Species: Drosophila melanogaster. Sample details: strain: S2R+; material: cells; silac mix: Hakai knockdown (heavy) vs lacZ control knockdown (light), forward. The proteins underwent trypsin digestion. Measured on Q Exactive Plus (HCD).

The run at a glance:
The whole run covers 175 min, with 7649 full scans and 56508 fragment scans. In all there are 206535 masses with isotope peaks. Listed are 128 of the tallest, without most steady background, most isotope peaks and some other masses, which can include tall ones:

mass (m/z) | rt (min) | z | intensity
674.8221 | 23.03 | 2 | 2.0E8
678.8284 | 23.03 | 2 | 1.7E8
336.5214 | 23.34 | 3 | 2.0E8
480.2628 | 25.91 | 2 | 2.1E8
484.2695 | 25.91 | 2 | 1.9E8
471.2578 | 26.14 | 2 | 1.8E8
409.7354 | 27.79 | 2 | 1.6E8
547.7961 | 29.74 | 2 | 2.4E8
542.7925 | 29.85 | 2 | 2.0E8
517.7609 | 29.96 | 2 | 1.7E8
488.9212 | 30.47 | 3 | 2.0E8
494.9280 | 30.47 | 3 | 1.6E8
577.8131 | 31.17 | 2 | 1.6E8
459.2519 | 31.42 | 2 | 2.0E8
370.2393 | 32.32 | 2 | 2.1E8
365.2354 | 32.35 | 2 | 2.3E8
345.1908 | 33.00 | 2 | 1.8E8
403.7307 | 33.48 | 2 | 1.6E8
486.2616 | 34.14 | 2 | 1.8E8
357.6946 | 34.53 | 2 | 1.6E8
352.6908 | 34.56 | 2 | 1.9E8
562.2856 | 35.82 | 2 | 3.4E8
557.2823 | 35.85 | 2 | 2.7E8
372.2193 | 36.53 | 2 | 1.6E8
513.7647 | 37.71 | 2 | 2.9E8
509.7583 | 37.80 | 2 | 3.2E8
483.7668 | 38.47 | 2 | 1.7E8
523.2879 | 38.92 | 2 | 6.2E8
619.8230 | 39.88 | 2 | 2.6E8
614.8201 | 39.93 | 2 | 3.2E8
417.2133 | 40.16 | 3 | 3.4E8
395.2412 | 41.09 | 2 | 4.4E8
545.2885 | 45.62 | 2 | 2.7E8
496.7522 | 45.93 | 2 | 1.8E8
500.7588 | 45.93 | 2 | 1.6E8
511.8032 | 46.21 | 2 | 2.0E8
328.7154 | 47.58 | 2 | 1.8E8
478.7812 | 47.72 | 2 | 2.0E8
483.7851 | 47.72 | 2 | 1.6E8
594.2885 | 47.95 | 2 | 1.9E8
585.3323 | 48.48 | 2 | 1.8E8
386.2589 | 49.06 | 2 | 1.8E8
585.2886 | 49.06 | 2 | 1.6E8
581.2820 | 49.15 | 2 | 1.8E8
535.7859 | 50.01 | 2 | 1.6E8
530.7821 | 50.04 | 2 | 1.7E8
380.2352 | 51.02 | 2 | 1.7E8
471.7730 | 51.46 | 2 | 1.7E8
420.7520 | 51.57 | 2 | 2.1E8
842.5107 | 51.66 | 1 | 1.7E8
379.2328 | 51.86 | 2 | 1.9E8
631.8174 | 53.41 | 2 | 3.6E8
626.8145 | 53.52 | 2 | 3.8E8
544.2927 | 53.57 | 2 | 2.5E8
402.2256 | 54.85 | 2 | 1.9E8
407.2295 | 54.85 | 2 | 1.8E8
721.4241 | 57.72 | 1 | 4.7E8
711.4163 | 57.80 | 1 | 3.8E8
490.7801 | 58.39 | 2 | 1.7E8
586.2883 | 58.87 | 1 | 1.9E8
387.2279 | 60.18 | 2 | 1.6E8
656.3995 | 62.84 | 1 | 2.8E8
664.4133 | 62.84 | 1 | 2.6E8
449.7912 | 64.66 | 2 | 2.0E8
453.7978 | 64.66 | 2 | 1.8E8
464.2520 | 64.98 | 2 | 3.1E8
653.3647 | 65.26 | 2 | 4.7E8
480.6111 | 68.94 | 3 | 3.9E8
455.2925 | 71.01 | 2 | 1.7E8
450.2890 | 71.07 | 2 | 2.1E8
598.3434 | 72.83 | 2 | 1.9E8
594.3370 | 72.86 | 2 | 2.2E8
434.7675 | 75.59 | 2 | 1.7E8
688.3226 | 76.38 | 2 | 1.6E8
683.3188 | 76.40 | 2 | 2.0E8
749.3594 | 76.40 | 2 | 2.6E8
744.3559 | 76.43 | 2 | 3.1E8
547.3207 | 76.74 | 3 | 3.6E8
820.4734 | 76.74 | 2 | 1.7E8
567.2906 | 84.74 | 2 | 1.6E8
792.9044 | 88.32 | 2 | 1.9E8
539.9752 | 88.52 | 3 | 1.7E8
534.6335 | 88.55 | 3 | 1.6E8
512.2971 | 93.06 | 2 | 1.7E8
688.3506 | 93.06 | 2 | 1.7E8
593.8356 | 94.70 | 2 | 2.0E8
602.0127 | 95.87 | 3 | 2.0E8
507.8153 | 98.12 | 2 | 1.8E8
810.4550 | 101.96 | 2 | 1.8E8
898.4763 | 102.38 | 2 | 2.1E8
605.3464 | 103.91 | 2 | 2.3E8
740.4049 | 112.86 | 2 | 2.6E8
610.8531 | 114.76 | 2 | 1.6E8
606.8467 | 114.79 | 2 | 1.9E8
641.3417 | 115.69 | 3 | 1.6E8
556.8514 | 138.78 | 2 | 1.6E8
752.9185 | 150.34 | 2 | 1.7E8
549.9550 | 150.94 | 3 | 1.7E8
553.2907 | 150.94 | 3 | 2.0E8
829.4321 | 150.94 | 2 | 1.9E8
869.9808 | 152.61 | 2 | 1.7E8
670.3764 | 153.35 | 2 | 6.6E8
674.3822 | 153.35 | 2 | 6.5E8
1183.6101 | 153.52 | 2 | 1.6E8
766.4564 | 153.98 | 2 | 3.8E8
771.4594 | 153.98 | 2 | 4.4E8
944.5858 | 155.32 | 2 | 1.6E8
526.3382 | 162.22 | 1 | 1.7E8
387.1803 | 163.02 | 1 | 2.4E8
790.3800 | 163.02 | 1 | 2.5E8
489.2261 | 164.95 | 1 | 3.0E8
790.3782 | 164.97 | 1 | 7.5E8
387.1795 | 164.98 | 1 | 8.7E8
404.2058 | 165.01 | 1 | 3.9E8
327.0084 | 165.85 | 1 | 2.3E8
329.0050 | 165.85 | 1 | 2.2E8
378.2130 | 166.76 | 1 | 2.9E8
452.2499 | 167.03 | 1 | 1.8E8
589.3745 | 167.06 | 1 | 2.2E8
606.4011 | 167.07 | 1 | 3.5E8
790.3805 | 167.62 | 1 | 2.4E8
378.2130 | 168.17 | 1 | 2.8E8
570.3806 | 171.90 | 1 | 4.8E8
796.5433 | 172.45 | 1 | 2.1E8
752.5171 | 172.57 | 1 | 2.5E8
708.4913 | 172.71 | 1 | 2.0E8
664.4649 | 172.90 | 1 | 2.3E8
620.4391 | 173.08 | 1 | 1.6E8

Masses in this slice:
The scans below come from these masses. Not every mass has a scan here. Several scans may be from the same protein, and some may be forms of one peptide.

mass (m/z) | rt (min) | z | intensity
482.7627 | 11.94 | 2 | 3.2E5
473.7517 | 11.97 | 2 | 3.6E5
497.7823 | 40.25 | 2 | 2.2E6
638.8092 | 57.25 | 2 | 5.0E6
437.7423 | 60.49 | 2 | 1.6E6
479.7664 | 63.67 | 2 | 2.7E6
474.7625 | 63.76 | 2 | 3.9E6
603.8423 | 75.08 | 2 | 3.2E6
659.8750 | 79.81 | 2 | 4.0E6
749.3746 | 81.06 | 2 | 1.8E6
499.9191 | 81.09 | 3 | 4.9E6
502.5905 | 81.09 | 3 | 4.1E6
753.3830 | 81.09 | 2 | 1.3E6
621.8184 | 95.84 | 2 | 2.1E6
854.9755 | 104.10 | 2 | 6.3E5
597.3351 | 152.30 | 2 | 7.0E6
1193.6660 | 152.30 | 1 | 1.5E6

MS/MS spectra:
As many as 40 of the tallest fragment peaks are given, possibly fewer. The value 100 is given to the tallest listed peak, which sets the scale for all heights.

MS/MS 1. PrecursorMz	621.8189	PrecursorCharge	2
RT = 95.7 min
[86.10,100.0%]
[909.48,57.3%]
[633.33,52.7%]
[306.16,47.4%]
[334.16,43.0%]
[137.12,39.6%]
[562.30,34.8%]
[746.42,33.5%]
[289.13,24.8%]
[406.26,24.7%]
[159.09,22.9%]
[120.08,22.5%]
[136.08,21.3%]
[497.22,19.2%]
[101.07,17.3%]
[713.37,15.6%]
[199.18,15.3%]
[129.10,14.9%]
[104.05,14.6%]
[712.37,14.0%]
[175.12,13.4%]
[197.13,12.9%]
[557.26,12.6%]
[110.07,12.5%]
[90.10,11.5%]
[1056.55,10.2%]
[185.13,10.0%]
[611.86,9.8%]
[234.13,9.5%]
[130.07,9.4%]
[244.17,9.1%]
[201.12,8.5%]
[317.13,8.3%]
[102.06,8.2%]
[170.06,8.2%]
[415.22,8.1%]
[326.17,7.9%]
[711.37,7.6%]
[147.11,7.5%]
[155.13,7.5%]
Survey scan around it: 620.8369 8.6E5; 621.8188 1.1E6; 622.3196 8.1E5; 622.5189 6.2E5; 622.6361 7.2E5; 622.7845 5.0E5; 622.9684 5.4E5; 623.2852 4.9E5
Peak annotations:
175.12 → y1 +R
562.30 → y6
633.33 → y7 +A
746.42 → y8 +I
909.48 → y9 +Y
1056.55 → y10 +F
334.16 → b2 +WF
497.22 → b3 +Y
306.16 → a2
185.13 → IA internal
86.10 → imm. L/I
120.08 → imm. F
136.08 → imm. Y
159.09 → imm. W
Suggested sequence: WFYIAGATASR (99%)

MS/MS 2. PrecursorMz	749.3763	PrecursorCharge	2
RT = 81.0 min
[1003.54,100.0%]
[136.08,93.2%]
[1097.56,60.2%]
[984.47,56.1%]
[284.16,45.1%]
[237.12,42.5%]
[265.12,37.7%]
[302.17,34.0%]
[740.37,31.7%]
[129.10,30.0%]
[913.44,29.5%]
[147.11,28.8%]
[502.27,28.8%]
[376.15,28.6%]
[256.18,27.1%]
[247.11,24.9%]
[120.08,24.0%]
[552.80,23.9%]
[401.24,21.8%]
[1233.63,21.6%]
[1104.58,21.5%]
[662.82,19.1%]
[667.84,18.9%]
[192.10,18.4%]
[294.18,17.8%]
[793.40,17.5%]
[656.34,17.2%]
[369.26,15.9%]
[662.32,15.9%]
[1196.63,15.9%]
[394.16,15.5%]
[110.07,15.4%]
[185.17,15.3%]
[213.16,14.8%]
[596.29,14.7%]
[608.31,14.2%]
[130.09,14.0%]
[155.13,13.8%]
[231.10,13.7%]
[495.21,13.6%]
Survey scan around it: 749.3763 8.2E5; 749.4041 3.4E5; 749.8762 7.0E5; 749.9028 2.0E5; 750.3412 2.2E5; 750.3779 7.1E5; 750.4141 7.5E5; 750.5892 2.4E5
Peak annotations:
147.11 → y1 +K
294.18 → y2 +F
656.34 → y5 +TNF
793.40 → y6 +H
1003.54 → y8 +PL
502.27 → y8^2
1104.58 → y9 +T
552.80 → y9^2
1233.63 → y10 +E
667.84 → y11^2 +T
265.12 → b2 +YT
394.16 → b3 +E
495.21 → b4 +T
129.10 → y1-H2O
130.09 → y1-NH3
608.31 → y10-H2O^2
247.11 → b2-H2O
376.15 → b3-H2O
237.12 → a2
740.37 → p-H2O^2
231.10 → TE internal
110.07 → imm. H
120.08 → imm. F
136.08 → imm. Y
Suggested sequence: YTETPLHTNFFK (99%)

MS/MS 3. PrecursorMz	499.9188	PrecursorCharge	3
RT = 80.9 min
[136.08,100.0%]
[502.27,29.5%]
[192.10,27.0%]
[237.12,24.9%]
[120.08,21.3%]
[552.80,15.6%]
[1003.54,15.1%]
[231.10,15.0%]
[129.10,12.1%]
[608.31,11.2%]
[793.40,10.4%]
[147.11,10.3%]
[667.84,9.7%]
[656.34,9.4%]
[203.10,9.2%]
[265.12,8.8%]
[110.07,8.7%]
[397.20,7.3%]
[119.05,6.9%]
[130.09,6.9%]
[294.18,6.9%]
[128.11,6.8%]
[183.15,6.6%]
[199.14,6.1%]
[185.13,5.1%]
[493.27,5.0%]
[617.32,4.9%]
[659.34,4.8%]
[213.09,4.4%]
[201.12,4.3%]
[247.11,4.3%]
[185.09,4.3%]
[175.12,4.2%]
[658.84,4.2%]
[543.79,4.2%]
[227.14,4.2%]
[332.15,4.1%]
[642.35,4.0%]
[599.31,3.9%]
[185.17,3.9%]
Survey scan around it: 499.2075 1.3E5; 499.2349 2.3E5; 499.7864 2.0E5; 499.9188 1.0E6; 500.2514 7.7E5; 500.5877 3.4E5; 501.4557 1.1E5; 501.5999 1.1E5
Same neutral mass as scan 2, in a different charge state and at about the same time. The peaks in common include scan 2's y1, y2, y5, y6, y8, y8^2, y9^2 and y11^2.
Peak annotations:
147.11 → y1 +K
294.18 → y2 +F
656.34 → y5 +TNF
793.40 → y6 +H
397.20 → y6^2
1003.54 → y8 +PL
502.27 → y8^2
552.80 → y9^2 +T
617.32 → y10^2 +E
667.84 → y11^2 +T
265.12 → b2 +YT
129.10 → y1-H2O
130.09 → y1-NH3
493.27 → y8-H2O^2
543.79 → y9-H2O^2
608.31 → y10-H2O^2
658.84 → y11-H2O^2
247.11 → b2-H2O
237.12 → a2
203.10 → TE-CO internal
213.09 → TE-H2O internal
231.10 → TE internal
332.15 → TET internal
110.07 → imm. H
120.08 → imm. F
136.08 → imm. Y
659.34 → y11-H2O^2 M+1
Suggested sequence: YTETPLHTNFFK (99%)

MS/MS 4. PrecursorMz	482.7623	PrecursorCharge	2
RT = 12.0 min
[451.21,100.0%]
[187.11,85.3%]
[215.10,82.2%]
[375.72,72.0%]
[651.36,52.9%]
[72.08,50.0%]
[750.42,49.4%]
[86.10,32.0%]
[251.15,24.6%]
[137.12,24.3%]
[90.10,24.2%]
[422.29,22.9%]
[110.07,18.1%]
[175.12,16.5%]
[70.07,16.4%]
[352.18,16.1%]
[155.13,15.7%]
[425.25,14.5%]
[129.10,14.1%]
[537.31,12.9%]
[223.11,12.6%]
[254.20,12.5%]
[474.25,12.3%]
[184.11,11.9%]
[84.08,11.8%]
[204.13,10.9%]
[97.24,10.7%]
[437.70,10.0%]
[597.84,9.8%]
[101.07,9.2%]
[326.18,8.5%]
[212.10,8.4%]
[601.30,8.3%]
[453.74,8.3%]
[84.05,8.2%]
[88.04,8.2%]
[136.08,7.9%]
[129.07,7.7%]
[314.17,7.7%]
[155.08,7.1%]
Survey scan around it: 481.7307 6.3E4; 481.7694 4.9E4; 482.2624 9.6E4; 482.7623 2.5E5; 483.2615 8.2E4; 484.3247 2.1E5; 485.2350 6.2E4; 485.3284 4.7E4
Peak annotations:
155.13 → y1 +K(+8.01)
422.29 → y3 +TR(+10.01)
537.31 → y4 +D
651.36 → y5 +N
326.18 → y5^2
750.42 → y6 +V
375.72 → y6^2
425.25 → y7^2 +V
215.10 → b2 +DV
314.17 → b3 +V
137.12 → y1-H2O
88.04 → a1
187.11 → a2
474.25 → p-NH3^2
72.08 → imm. V
Suggested sequence: DVVNDTR(+10.01)K(+8.01) (99%)

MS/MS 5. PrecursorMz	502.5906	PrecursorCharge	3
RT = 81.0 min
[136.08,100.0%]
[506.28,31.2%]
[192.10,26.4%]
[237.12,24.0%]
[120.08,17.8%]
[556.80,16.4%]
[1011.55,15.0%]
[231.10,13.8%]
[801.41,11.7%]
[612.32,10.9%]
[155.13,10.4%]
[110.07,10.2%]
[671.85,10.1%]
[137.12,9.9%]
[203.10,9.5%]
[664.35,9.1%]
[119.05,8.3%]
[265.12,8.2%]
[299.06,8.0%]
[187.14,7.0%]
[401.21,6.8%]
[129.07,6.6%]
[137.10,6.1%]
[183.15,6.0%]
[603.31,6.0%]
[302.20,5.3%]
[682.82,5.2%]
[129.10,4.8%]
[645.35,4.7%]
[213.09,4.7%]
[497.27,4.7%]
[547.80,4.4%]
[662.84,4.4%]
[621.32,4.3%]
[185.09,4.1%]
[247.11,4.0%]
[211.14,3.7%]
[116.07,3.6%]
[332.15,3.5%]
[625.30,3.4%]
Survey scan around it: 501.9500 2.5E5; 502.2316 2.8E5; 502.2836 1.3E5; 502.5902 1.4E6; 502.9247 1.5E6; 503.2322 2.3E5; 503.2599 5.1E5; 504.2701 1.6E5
Relative to scan 2, the neutral mass is about 8.01 Da heavier. Shared peaks include scan 2's b2. Moved by the same mass: scan 2's y1 to 155.13, y2 to 302.20, y5 to 664.35, y6 to 801.41, y8 to 1011.55.
Peak annotations:
155.13 → y1 +K(+8.01)
302.20 → y2 +F
664.35 → y5 +TNF
801.41 → y6 +H
401.21 → y6^2
1011.55 → y8 +PL
506.28 → y8^2
556.80 → y9^2 +T
621.32 → y10^2 +E
671.85 → y11^2 +T
265.12 → b2 +YT
137.12 → y1-H2O
497.27 → y8-H2O^2
547.80 → y9-H2O^2
612.32 → y10-H2O^2
662.84 → y11-H2O^2
247.11 → b2-H2O
237.12 → a2
183.15 → PL-CO internal
203.10 → TE-CO internal
211.14 → PL internal
213.09 → TE-H2O internal
231.10 → TE internal
332.15 → TET internal
110.07 → imm. H
120.08 → imm. F
136.08 → imm. Y
Suggested sequence: YTETPLHTNFFK(+8.01) (99%)

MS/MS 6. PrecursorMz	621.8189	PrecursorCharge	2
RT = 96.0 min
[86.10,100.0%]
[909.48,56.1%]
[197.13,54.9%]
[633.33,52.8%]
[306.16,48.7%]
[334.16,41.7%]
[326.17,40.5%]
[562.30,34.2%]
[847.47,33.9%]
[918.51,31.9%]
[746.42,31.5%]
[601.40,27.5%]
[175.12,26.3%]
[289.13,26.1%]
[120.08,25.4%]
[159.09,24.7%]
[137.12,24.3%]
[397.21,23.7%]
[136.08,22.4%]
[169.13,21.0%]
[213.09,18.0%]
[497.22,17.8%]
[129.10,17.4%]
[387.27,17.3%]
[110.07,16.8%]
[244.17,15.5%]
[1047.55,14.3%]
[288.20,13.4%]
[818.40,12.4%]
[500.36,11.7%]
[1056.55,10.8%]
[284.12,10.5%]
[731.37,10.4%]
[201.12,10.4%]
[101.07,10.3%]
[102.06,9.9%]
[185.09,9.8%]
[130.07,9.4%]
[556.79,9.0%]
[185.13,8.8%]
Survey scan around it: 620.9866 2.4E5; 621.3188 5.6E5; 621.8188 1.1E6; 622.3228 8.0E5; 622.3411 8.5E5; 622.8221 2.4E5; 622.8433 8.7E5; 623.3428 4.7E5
The same precursor as scan 1 and at about the same time. Recurring here: scan 1's b2, b3, y1, y6, y7, y8, y9 and y10.
Peak annotations:
175.12 → y1 +R
562.30 → y6
633.33 → y7 +A
746.42 → y8 +I
909.48 → y9 +Y
1056.55 → y10 +F
334.16 → b2 +WF
497.22 → b3 +Y
306.16 → a2
185.13 → IA internal
86.10 → imm. L/I
120.08 → imm. F
136.08 → imm. Y
159.09 → imm. W
Suggested sequence: WFYIAGATASR (99%)

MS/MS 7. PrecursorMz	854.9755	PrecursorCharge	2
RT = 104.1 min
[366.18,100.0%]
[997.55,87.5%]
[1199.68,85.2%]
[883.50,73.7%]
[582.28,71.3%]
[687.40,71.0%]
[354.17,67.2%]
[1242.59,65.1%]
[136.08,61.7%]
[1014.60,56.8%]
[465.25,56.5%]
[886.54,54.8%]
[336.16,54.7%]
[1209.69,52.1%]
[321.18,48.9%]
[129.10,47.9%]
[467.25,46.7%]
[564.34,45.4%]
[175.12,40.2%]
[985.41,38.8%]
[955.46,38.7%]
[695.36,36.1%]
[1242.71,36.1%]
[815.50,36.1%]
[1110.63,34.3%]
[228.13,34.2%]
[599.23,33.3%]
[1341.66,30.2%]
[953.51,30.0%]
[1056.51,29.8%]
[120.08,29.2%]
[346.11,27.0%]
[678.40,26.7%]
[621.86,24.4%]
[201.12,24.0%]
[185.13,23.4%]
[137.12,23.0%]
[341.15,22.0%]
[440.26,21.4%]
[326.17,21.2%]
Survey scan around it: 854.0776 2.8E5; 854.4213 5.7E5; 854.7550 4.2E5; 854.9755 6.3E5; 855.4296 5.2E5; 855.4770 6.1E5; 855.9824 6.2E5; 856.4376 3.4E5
Peak annotations: nothing assigned
Suggested sequence: none found

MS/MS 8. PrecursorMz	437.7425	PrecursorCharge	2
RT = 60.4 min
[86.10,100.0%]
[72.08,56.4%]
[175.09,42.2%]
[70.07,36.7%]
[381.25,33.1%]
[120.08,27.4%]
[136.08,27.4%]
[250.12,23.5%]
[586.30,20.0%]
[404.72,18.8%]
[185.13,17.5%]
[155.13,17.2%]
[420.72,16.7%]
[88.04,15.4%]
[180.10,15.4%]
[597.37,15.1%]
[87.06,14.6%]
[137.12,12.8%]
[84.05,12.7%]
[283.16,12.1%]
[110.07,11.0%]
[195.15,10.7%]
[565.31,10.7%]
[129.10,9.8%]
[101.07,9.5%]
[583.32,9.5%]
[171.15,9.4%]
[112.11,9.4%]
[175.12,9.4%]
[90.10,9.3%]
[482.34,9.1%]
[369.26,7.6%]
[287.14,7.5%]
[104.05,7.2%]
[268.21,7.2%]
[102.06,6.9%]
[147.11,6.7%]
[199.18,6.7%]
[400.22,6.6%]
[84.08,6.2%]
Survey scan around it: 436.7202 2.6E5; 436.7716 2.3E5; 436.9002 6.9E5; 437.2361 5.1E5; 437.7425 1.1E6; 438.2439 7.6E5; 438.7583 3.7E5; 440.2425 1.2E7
Peak annotations:
155.13 → y1 +K(+8.01)
268.21 → y2 +L
369.26 → y3 +T
482.34 → y4 +L
597.37 → y5 +D
137.12 → y1-H2O
87.06 → a1
250.12 → a2
86.10 → imm. L/I
88.04 → imm. D
136.08 → imm. Y
Suggested sequence: NYDLTLK(+8.01) (90%)

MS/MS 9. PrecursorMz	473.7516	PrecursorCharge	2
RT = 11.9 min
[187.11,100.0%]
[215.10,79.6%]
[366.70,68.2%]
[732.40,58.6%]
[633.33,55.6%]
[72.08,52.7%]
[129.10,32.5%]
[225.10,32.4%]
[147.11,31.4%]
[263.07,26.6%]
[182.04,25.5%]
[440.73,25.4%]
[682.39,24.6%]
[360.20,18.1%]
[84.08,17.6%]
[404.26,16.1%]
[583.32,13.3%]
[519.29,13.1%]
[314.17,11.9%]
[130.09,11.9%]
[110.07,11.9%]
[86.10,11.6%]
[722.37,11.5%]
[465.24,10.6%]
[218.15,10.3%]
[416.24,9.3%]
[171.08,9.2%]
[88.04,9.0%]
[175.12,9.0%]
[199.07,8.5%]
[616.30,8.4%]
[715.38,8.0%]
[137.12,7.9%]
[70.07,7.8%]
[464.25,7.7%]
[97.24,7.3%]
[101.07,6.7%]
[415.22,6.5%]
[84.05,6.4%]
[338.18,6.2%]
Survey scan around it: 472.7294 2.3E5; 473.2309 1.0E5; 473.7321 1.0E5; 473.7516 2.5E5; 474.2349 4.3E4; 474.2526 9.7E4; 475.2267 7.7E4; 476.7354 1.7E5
Compared with scan 4, this peptide measures about 18.02 Da lighter. The peaks in common include that scan's b2 and b3. Shifted by that mass, divided by the ion's charge: scan 4's y3 to 404.26, y4 to 519.29, y5 to 633.33, y6 to 732.40, y6^2 to 366.70.
Peak annotations:
147.11 → y1 +K
404.26 → y3 +TR
519.29 → y4 +D
633.33 → y5 +N
732.40 → y6 +V
366.70 → y6^2
416.24 → y7^2 +V
215.10 → b2 +DV
314.17 → b3 +V
129.10 → y1-H2O
130.09 → y1-NH3
616.30 → y5-NH3
715.38 → y6-NH3
88.04 → a1
187.11 → a2
465.24 → p-NH3^2
72.08 → imm. V
84.08 → imm. K-NH3
Suggested sequence: DVVNDTRK (99%)

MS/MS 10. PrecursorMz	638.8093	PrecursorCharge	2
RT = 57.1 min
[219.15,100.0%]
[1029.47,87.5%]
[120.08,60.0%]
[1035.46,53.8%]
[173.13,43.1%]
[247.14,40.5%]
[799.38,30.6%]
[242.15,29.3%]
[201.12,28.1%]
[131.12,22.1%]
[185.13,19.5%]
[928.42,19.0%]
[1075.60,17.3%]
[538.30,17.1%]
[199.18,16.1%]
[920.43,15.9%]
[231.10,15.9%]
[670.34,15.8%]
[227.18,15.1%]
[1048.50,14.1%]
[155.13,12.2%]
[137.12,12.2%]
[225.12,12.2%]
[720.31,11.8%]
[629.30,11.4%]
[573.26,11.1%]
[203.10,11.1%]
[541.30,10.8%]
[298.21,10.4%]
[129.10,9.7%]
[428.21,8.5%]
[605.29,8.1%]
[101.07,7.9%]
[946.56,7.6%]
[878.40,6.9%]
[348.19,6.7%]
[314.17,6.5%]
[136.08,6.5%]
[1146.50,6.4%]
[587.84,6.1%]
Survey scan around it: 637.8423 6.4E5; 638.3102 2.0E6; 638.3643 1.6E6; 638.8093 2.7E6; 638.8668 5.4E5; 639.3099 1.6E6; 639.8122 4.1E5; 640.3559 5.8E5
Peak annotations:
185.13 → y1 +R(+10.01)
314.17 → y2 +E
605.29 → y4 +QY
720.31 → y5 +D
920.43 → y7 +SL
1035.46 → y8 +D
242.15 → b2 +LQ
1146.50 → y9-NH3
573.26 → y9-H2O^2
225.12 → b2-NH3
101.07 → imm. Q
136.08 → imm. Y
Suggested sequence: LQDSLDQYER(+10.01) (99%)

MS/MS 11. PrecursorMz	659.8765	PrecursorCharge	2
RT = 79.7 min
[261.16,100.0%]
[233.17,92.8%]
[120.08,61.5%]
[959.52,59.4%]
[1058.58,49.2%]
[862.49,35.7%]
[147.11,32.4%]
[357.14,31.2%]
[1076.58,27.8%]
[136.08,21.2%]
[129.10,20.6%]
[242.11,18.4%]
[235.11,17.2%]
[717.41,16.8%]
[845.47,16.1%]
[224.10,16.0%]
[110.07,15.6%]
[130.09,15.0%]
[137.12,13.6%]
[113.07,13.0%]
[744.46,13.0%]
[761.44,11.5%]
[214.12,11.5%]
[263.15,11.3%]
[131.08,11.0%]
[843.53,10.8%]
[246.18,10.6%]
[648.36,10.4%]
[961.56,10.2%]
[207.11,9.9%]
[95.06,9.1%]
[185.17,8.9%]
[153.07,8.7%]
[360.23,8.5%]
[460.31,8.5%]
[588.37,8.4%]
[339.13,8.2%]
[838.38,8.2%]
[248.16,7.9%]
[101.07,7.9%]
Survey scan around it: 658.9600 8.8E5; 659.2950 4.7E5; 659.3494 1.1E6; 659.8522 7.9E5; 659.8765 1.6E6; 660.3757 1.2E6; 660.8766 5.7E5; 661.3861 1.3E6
Peak annotations:
147.11 → y1 +K
246.18 → y2 +V
460.31 → y4 +TL
588.37 → y5 +Q
717.41 → y6 +E
845.47 → y7 +Q
959.52 → y8 +N
1058.58 → y9 +V
261.16 → b2 +FL
360.23 → b3 +V
129.10 → y1-H2O
130.09 → y1-NH3
233.17 → a2
214.12 → VN internal
101.07 → imm. Q
120.08 → imm. F
Suggested sequence: FLVNQEQTLVK (99%)

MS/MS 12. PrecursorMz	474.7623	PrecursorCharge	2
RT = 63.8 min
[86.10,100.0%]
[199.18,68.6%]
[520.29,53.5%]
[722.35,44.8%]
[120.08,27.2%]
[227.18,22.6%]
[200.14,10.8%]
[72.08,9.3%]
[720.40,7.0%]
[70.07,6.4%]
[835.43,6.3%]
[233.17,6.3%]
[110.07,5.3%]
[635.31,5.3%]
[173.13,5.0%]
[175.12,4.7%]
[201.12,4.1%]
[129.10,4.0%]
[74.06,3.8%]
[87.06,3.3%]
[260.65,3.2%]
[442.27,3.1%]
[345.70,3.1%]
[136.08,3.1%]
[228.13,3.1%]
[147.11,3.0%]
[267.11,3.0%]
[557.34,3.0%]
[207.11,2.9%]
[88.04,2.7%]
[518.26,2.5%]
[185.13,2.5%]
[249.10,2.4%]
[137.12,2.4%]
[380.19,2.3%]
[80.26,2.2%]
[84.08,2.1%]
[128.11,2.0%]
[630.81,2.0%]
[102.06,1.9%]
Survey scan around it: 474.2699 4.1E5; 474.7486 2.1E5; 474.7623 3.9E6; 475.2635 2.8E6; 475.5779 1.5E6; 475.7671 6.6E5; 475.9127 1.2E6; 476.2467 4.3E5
Peak annotations:
175.12 → y1 +R
520.29 → y4 +PTF
260.65 → y4^2
635.31 → y5 +D
722.35 → y6 +S
835.43 → y7 +L
227.18 → b2 +LL
199.18 → a2
173.13 → LS-CO internal
201.12 → LS internal
70.07 → imm. P
74.06 → imm. T
86.10 → imm. L/I
88.04 → imm. D
120.08 → imm. F
Suggested sequence: LLSDPTFR (99%)

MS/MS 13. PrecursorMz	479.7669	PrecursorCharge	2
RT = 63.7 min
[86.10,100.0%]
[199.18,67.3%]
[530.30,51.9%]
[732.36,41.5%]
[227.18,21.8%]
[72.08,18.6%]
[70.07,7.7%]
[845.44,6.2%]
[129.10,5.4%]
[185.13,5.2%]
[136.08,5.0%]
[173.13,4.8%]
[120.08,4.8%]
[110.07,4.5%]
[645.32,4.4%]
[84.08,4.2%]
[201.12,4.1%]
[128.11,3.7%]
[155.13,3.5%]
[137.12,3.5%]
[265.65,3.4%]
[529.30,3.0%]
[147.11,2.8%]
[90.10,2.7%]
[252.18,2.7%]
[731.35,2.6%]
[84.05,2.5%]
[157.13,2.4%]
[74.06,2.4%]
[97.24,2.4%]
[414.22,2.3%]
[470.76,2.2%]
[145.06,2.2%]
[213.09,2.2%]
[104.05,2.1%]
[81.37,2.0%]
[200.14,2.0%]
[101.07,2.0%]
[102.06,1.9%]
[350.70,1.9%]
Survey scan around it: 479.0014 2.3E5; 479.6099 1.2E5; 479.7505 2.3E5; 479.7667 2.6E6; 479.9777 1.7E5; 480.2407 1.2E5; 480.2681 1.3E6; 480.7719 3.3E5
Relative to scan 12, the neutral mass is about 10.01 Da heavier. Recurring here: scan 12's b2. Moved by the same mass, divided by the ion's charge: that scan's y1 to 185.13, y4 to 530.30, y4^2 to 265.65, y5 to 645.32, y6 to 732.36.
Peak annotations:
185.13 → y1 +R(+10.01)
530.30 → y4 +PTF
265.65 → y4^2
645.32 → y5 +D
732.36 → y6 +S
845.44 → y7 +L
227.18 → b2 +LL
414.22 → y7-H2O^2
199.18 → a2
470.76 → p-H2O^2
173.13 → LS-CO internal
201.12 → LS internal
213.09 → DP internal
70.07 → imm. P
74.06 → imm. T
86.10 → imm. L/I
120.08 → imm. F
Suggested sequence: LLSDPTFR(+10.01) (99%)

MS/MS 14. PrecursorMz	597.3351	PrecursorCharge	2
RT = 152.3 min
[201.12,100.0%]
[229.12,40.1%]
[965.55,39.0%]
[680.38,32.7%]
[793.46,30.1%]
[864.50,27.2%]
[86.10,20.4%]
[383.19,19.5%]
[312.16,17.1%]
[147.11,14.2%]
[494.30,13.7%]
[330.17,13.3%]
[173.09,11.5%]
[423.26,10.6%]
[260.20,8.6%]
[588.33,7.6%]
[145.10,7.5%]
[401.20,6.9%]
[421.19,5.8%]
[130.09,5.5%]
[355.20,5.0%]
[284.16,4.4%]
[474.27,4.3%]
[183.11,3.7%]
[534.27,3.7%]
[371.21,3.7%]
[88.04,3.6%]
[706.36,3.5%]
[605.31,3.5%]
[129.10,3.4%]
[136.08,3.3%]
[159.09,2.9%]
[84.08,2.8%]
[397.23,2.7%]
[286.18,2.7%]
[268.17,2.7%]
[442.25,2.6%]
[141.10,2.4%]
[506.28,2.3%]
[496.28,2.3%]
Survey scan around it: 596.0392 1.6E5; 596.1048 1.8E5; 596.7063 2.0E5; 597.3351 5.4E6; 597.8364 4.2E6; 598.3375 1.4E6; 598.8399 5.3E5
Peak annotations:
147.11 → y1 +K
260.20 → y2 +I
423.26 → y3 +Y
494.30 → y4 +A
680.38 → y5 +W
793.46 → y6 +L
397.23 → y6^2
864.50 → y7 +A
965.55 → y8 +T
229.12 → b2 +DL
330.17 → b3 +T
401.20 → b4 +A
129.10 → y1-H2O
130.09 → y1-NH3
474.27 → y8-H2O^2
312.16 → b3-H2O
383.19 → b4-H2O
496.28 → b5-H2O
88.04 → a1
201.12 → a2
588.33 → p-H2O^2
145.10 → TA-CO internal
173.09 → TA internal
268.17 → LTA-H2O internal
286.18 → LTA internal
371.21 → ALW internal
421.19 → WAY internal
442.25 → ALWA internal
534.27 → LWAY internal
84.08 → imm. K-NH3
86.10 → imm. L/I
136.08 → imm. Y
159.09 → imm. W
Suggested sequence: DLTALWAYIK (99%)

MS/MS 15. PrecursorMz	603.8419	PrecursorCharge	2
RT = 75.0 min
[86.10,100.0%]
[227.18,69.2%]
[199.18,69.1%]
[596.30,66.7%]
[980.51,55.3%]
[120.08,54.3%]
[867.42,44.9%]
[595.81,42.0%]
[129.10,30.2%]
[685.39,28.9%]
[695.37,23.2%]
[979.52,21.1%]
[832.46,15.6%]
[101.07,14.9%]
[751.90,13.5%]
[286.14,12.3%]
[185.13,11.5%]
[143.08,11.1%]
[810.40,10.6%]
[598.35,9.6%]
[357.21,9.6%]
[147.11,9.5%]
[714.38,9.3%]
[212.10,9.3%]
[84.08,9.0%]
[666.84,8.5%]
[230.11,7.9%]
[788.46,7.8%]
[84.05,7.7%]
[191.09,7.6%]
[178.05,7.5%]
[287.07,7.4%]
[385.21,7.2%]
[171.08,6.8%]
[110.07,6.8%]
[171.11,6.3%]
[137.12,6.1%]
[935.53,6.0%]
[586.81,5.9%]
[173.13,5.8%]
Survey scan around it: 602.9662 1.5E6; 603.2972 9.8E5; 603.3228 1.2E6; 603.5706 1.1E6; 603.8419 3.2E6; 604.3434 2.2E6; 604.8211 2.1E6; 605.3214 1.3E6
Peak annotations:
185.13 → y1 +R(+10.01)
596.30 → y5
695.37 → y6 +V
810.40 → y7 +D
867.42 → y8 +G
980.51 → y9 +L
227.18 → b2 +IL
199.18 → a2
171.11 → LG internal
286.14 → LGD internal
385.21 → LGDV internal
84.05 → imm. E-H2O
86.10 → imm. L/I
Suggested sequence: ILLGDVPENAR(+10.01) (99%)

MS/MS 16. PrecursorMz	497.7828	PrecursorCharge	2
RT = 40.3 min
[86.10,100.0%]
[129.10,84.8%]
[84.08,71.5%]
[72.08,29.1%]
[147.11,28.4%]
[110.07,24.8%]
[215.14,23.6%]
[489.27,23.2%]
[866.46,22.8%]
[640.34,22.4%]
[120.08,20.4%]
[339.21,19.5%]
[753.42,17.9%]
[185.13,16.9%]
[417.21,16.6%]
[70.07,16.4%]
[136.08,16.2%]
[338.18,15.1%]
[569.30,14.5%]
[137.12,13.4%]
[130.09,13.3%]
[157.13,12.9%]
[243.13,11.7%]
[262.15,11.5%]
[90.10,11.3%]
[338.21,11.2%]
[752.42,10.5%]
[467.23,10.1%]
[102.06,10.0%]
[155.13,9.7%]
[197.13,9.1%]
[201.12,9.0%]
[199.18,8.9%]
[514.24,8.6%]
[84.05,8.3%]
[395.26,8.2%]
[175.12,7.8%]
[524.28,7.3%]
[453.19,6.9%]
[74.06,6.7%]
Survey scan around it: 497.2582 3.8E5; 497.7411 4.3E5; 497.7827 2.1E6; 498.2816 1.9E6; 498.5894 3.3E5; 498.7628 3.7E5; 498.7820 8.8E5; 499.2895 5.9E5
Peak annotations:
147.11 → y1 +K
752.42 → y6
866.46 → y7 +N
129.10 → y1-H2O
130.09 → y1-NH3
489.27 → p-NH3^2
74.06 → imm. T
84.08 → imm. K-NH3
86.10 → imm. L/I
136.08 → imm. Y
Suggested sequence: KNYDLTLK (90%)

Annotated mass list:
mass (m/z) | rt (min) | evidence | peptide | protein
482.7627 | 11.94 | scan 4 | DVVNDTR(+10.01)K(+8.01) | LD33793p (Q7KSU3)
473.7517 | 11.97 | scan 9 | DVVNDTRK | LD33793p (Q7KSU3)
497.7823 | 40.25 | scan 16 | KNYDLTLK | LD33793p (Q7KSU3)
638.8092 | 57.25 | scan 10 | LQDSLDQYER(+10.01) | LD33793p (Q7KSU3)
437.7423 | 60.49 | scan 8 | NYDLTLK(+8.01) | LD33793p (Q7KSU3)
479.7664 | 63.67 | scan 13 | LLSDPTFR(+10.01) | LD33793p (Q7KSU3)
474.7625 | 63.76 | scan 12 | LLSDPTFR | LD33793p (Q7KSU3)
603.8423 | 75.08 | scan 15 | ILLGDVPENAR(+10.01) | LD33793p (Q7KSU3)
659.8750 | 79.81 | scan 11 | FLVNQEQTLVK | LD33793p (Q7KSU3)
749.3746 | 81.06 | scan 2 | YTETPLHTNFFK | LD33793p (Q7KSU3)
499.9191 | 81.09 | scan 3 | YTETPLHTNFFK | LD33793p (Q7KSU3)
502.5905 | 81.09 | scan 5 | YTETPLHTNFFK(+8.01) | LD33793p (Q7KSU3)
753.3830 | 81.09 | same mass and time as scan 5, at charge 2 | YTETPLHTNFFK(+8.01) | LD33793p (Q7KSU3)
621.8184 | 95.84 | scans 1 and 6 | WFYIAGATASR | Fatp1
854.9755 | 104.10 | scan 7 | unassigned | -
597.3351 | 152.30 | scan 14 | DLTALWAYIK | Fatp1
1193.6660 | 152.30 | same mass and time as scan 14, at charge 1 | DLTALWAYIK | Fatp1

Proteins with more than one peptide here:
- Scans 1, 6 and 14: 2 peptides of long-chain-fatty-acid--CoA ligase (Fatp1, E1JHE4). These scans cover residues 143-163 of its 746 residues.
- Scans 2, 3, 4, 5, 8, 9, 10, 11, 12, 13, 15 and 16: 8 peptides of LD33793p (Dmel\CG8379, Q7KSU3). These scans cover residues 142-152, 190-197, 494-504, 616-645 and 650-657 of its 707 residues.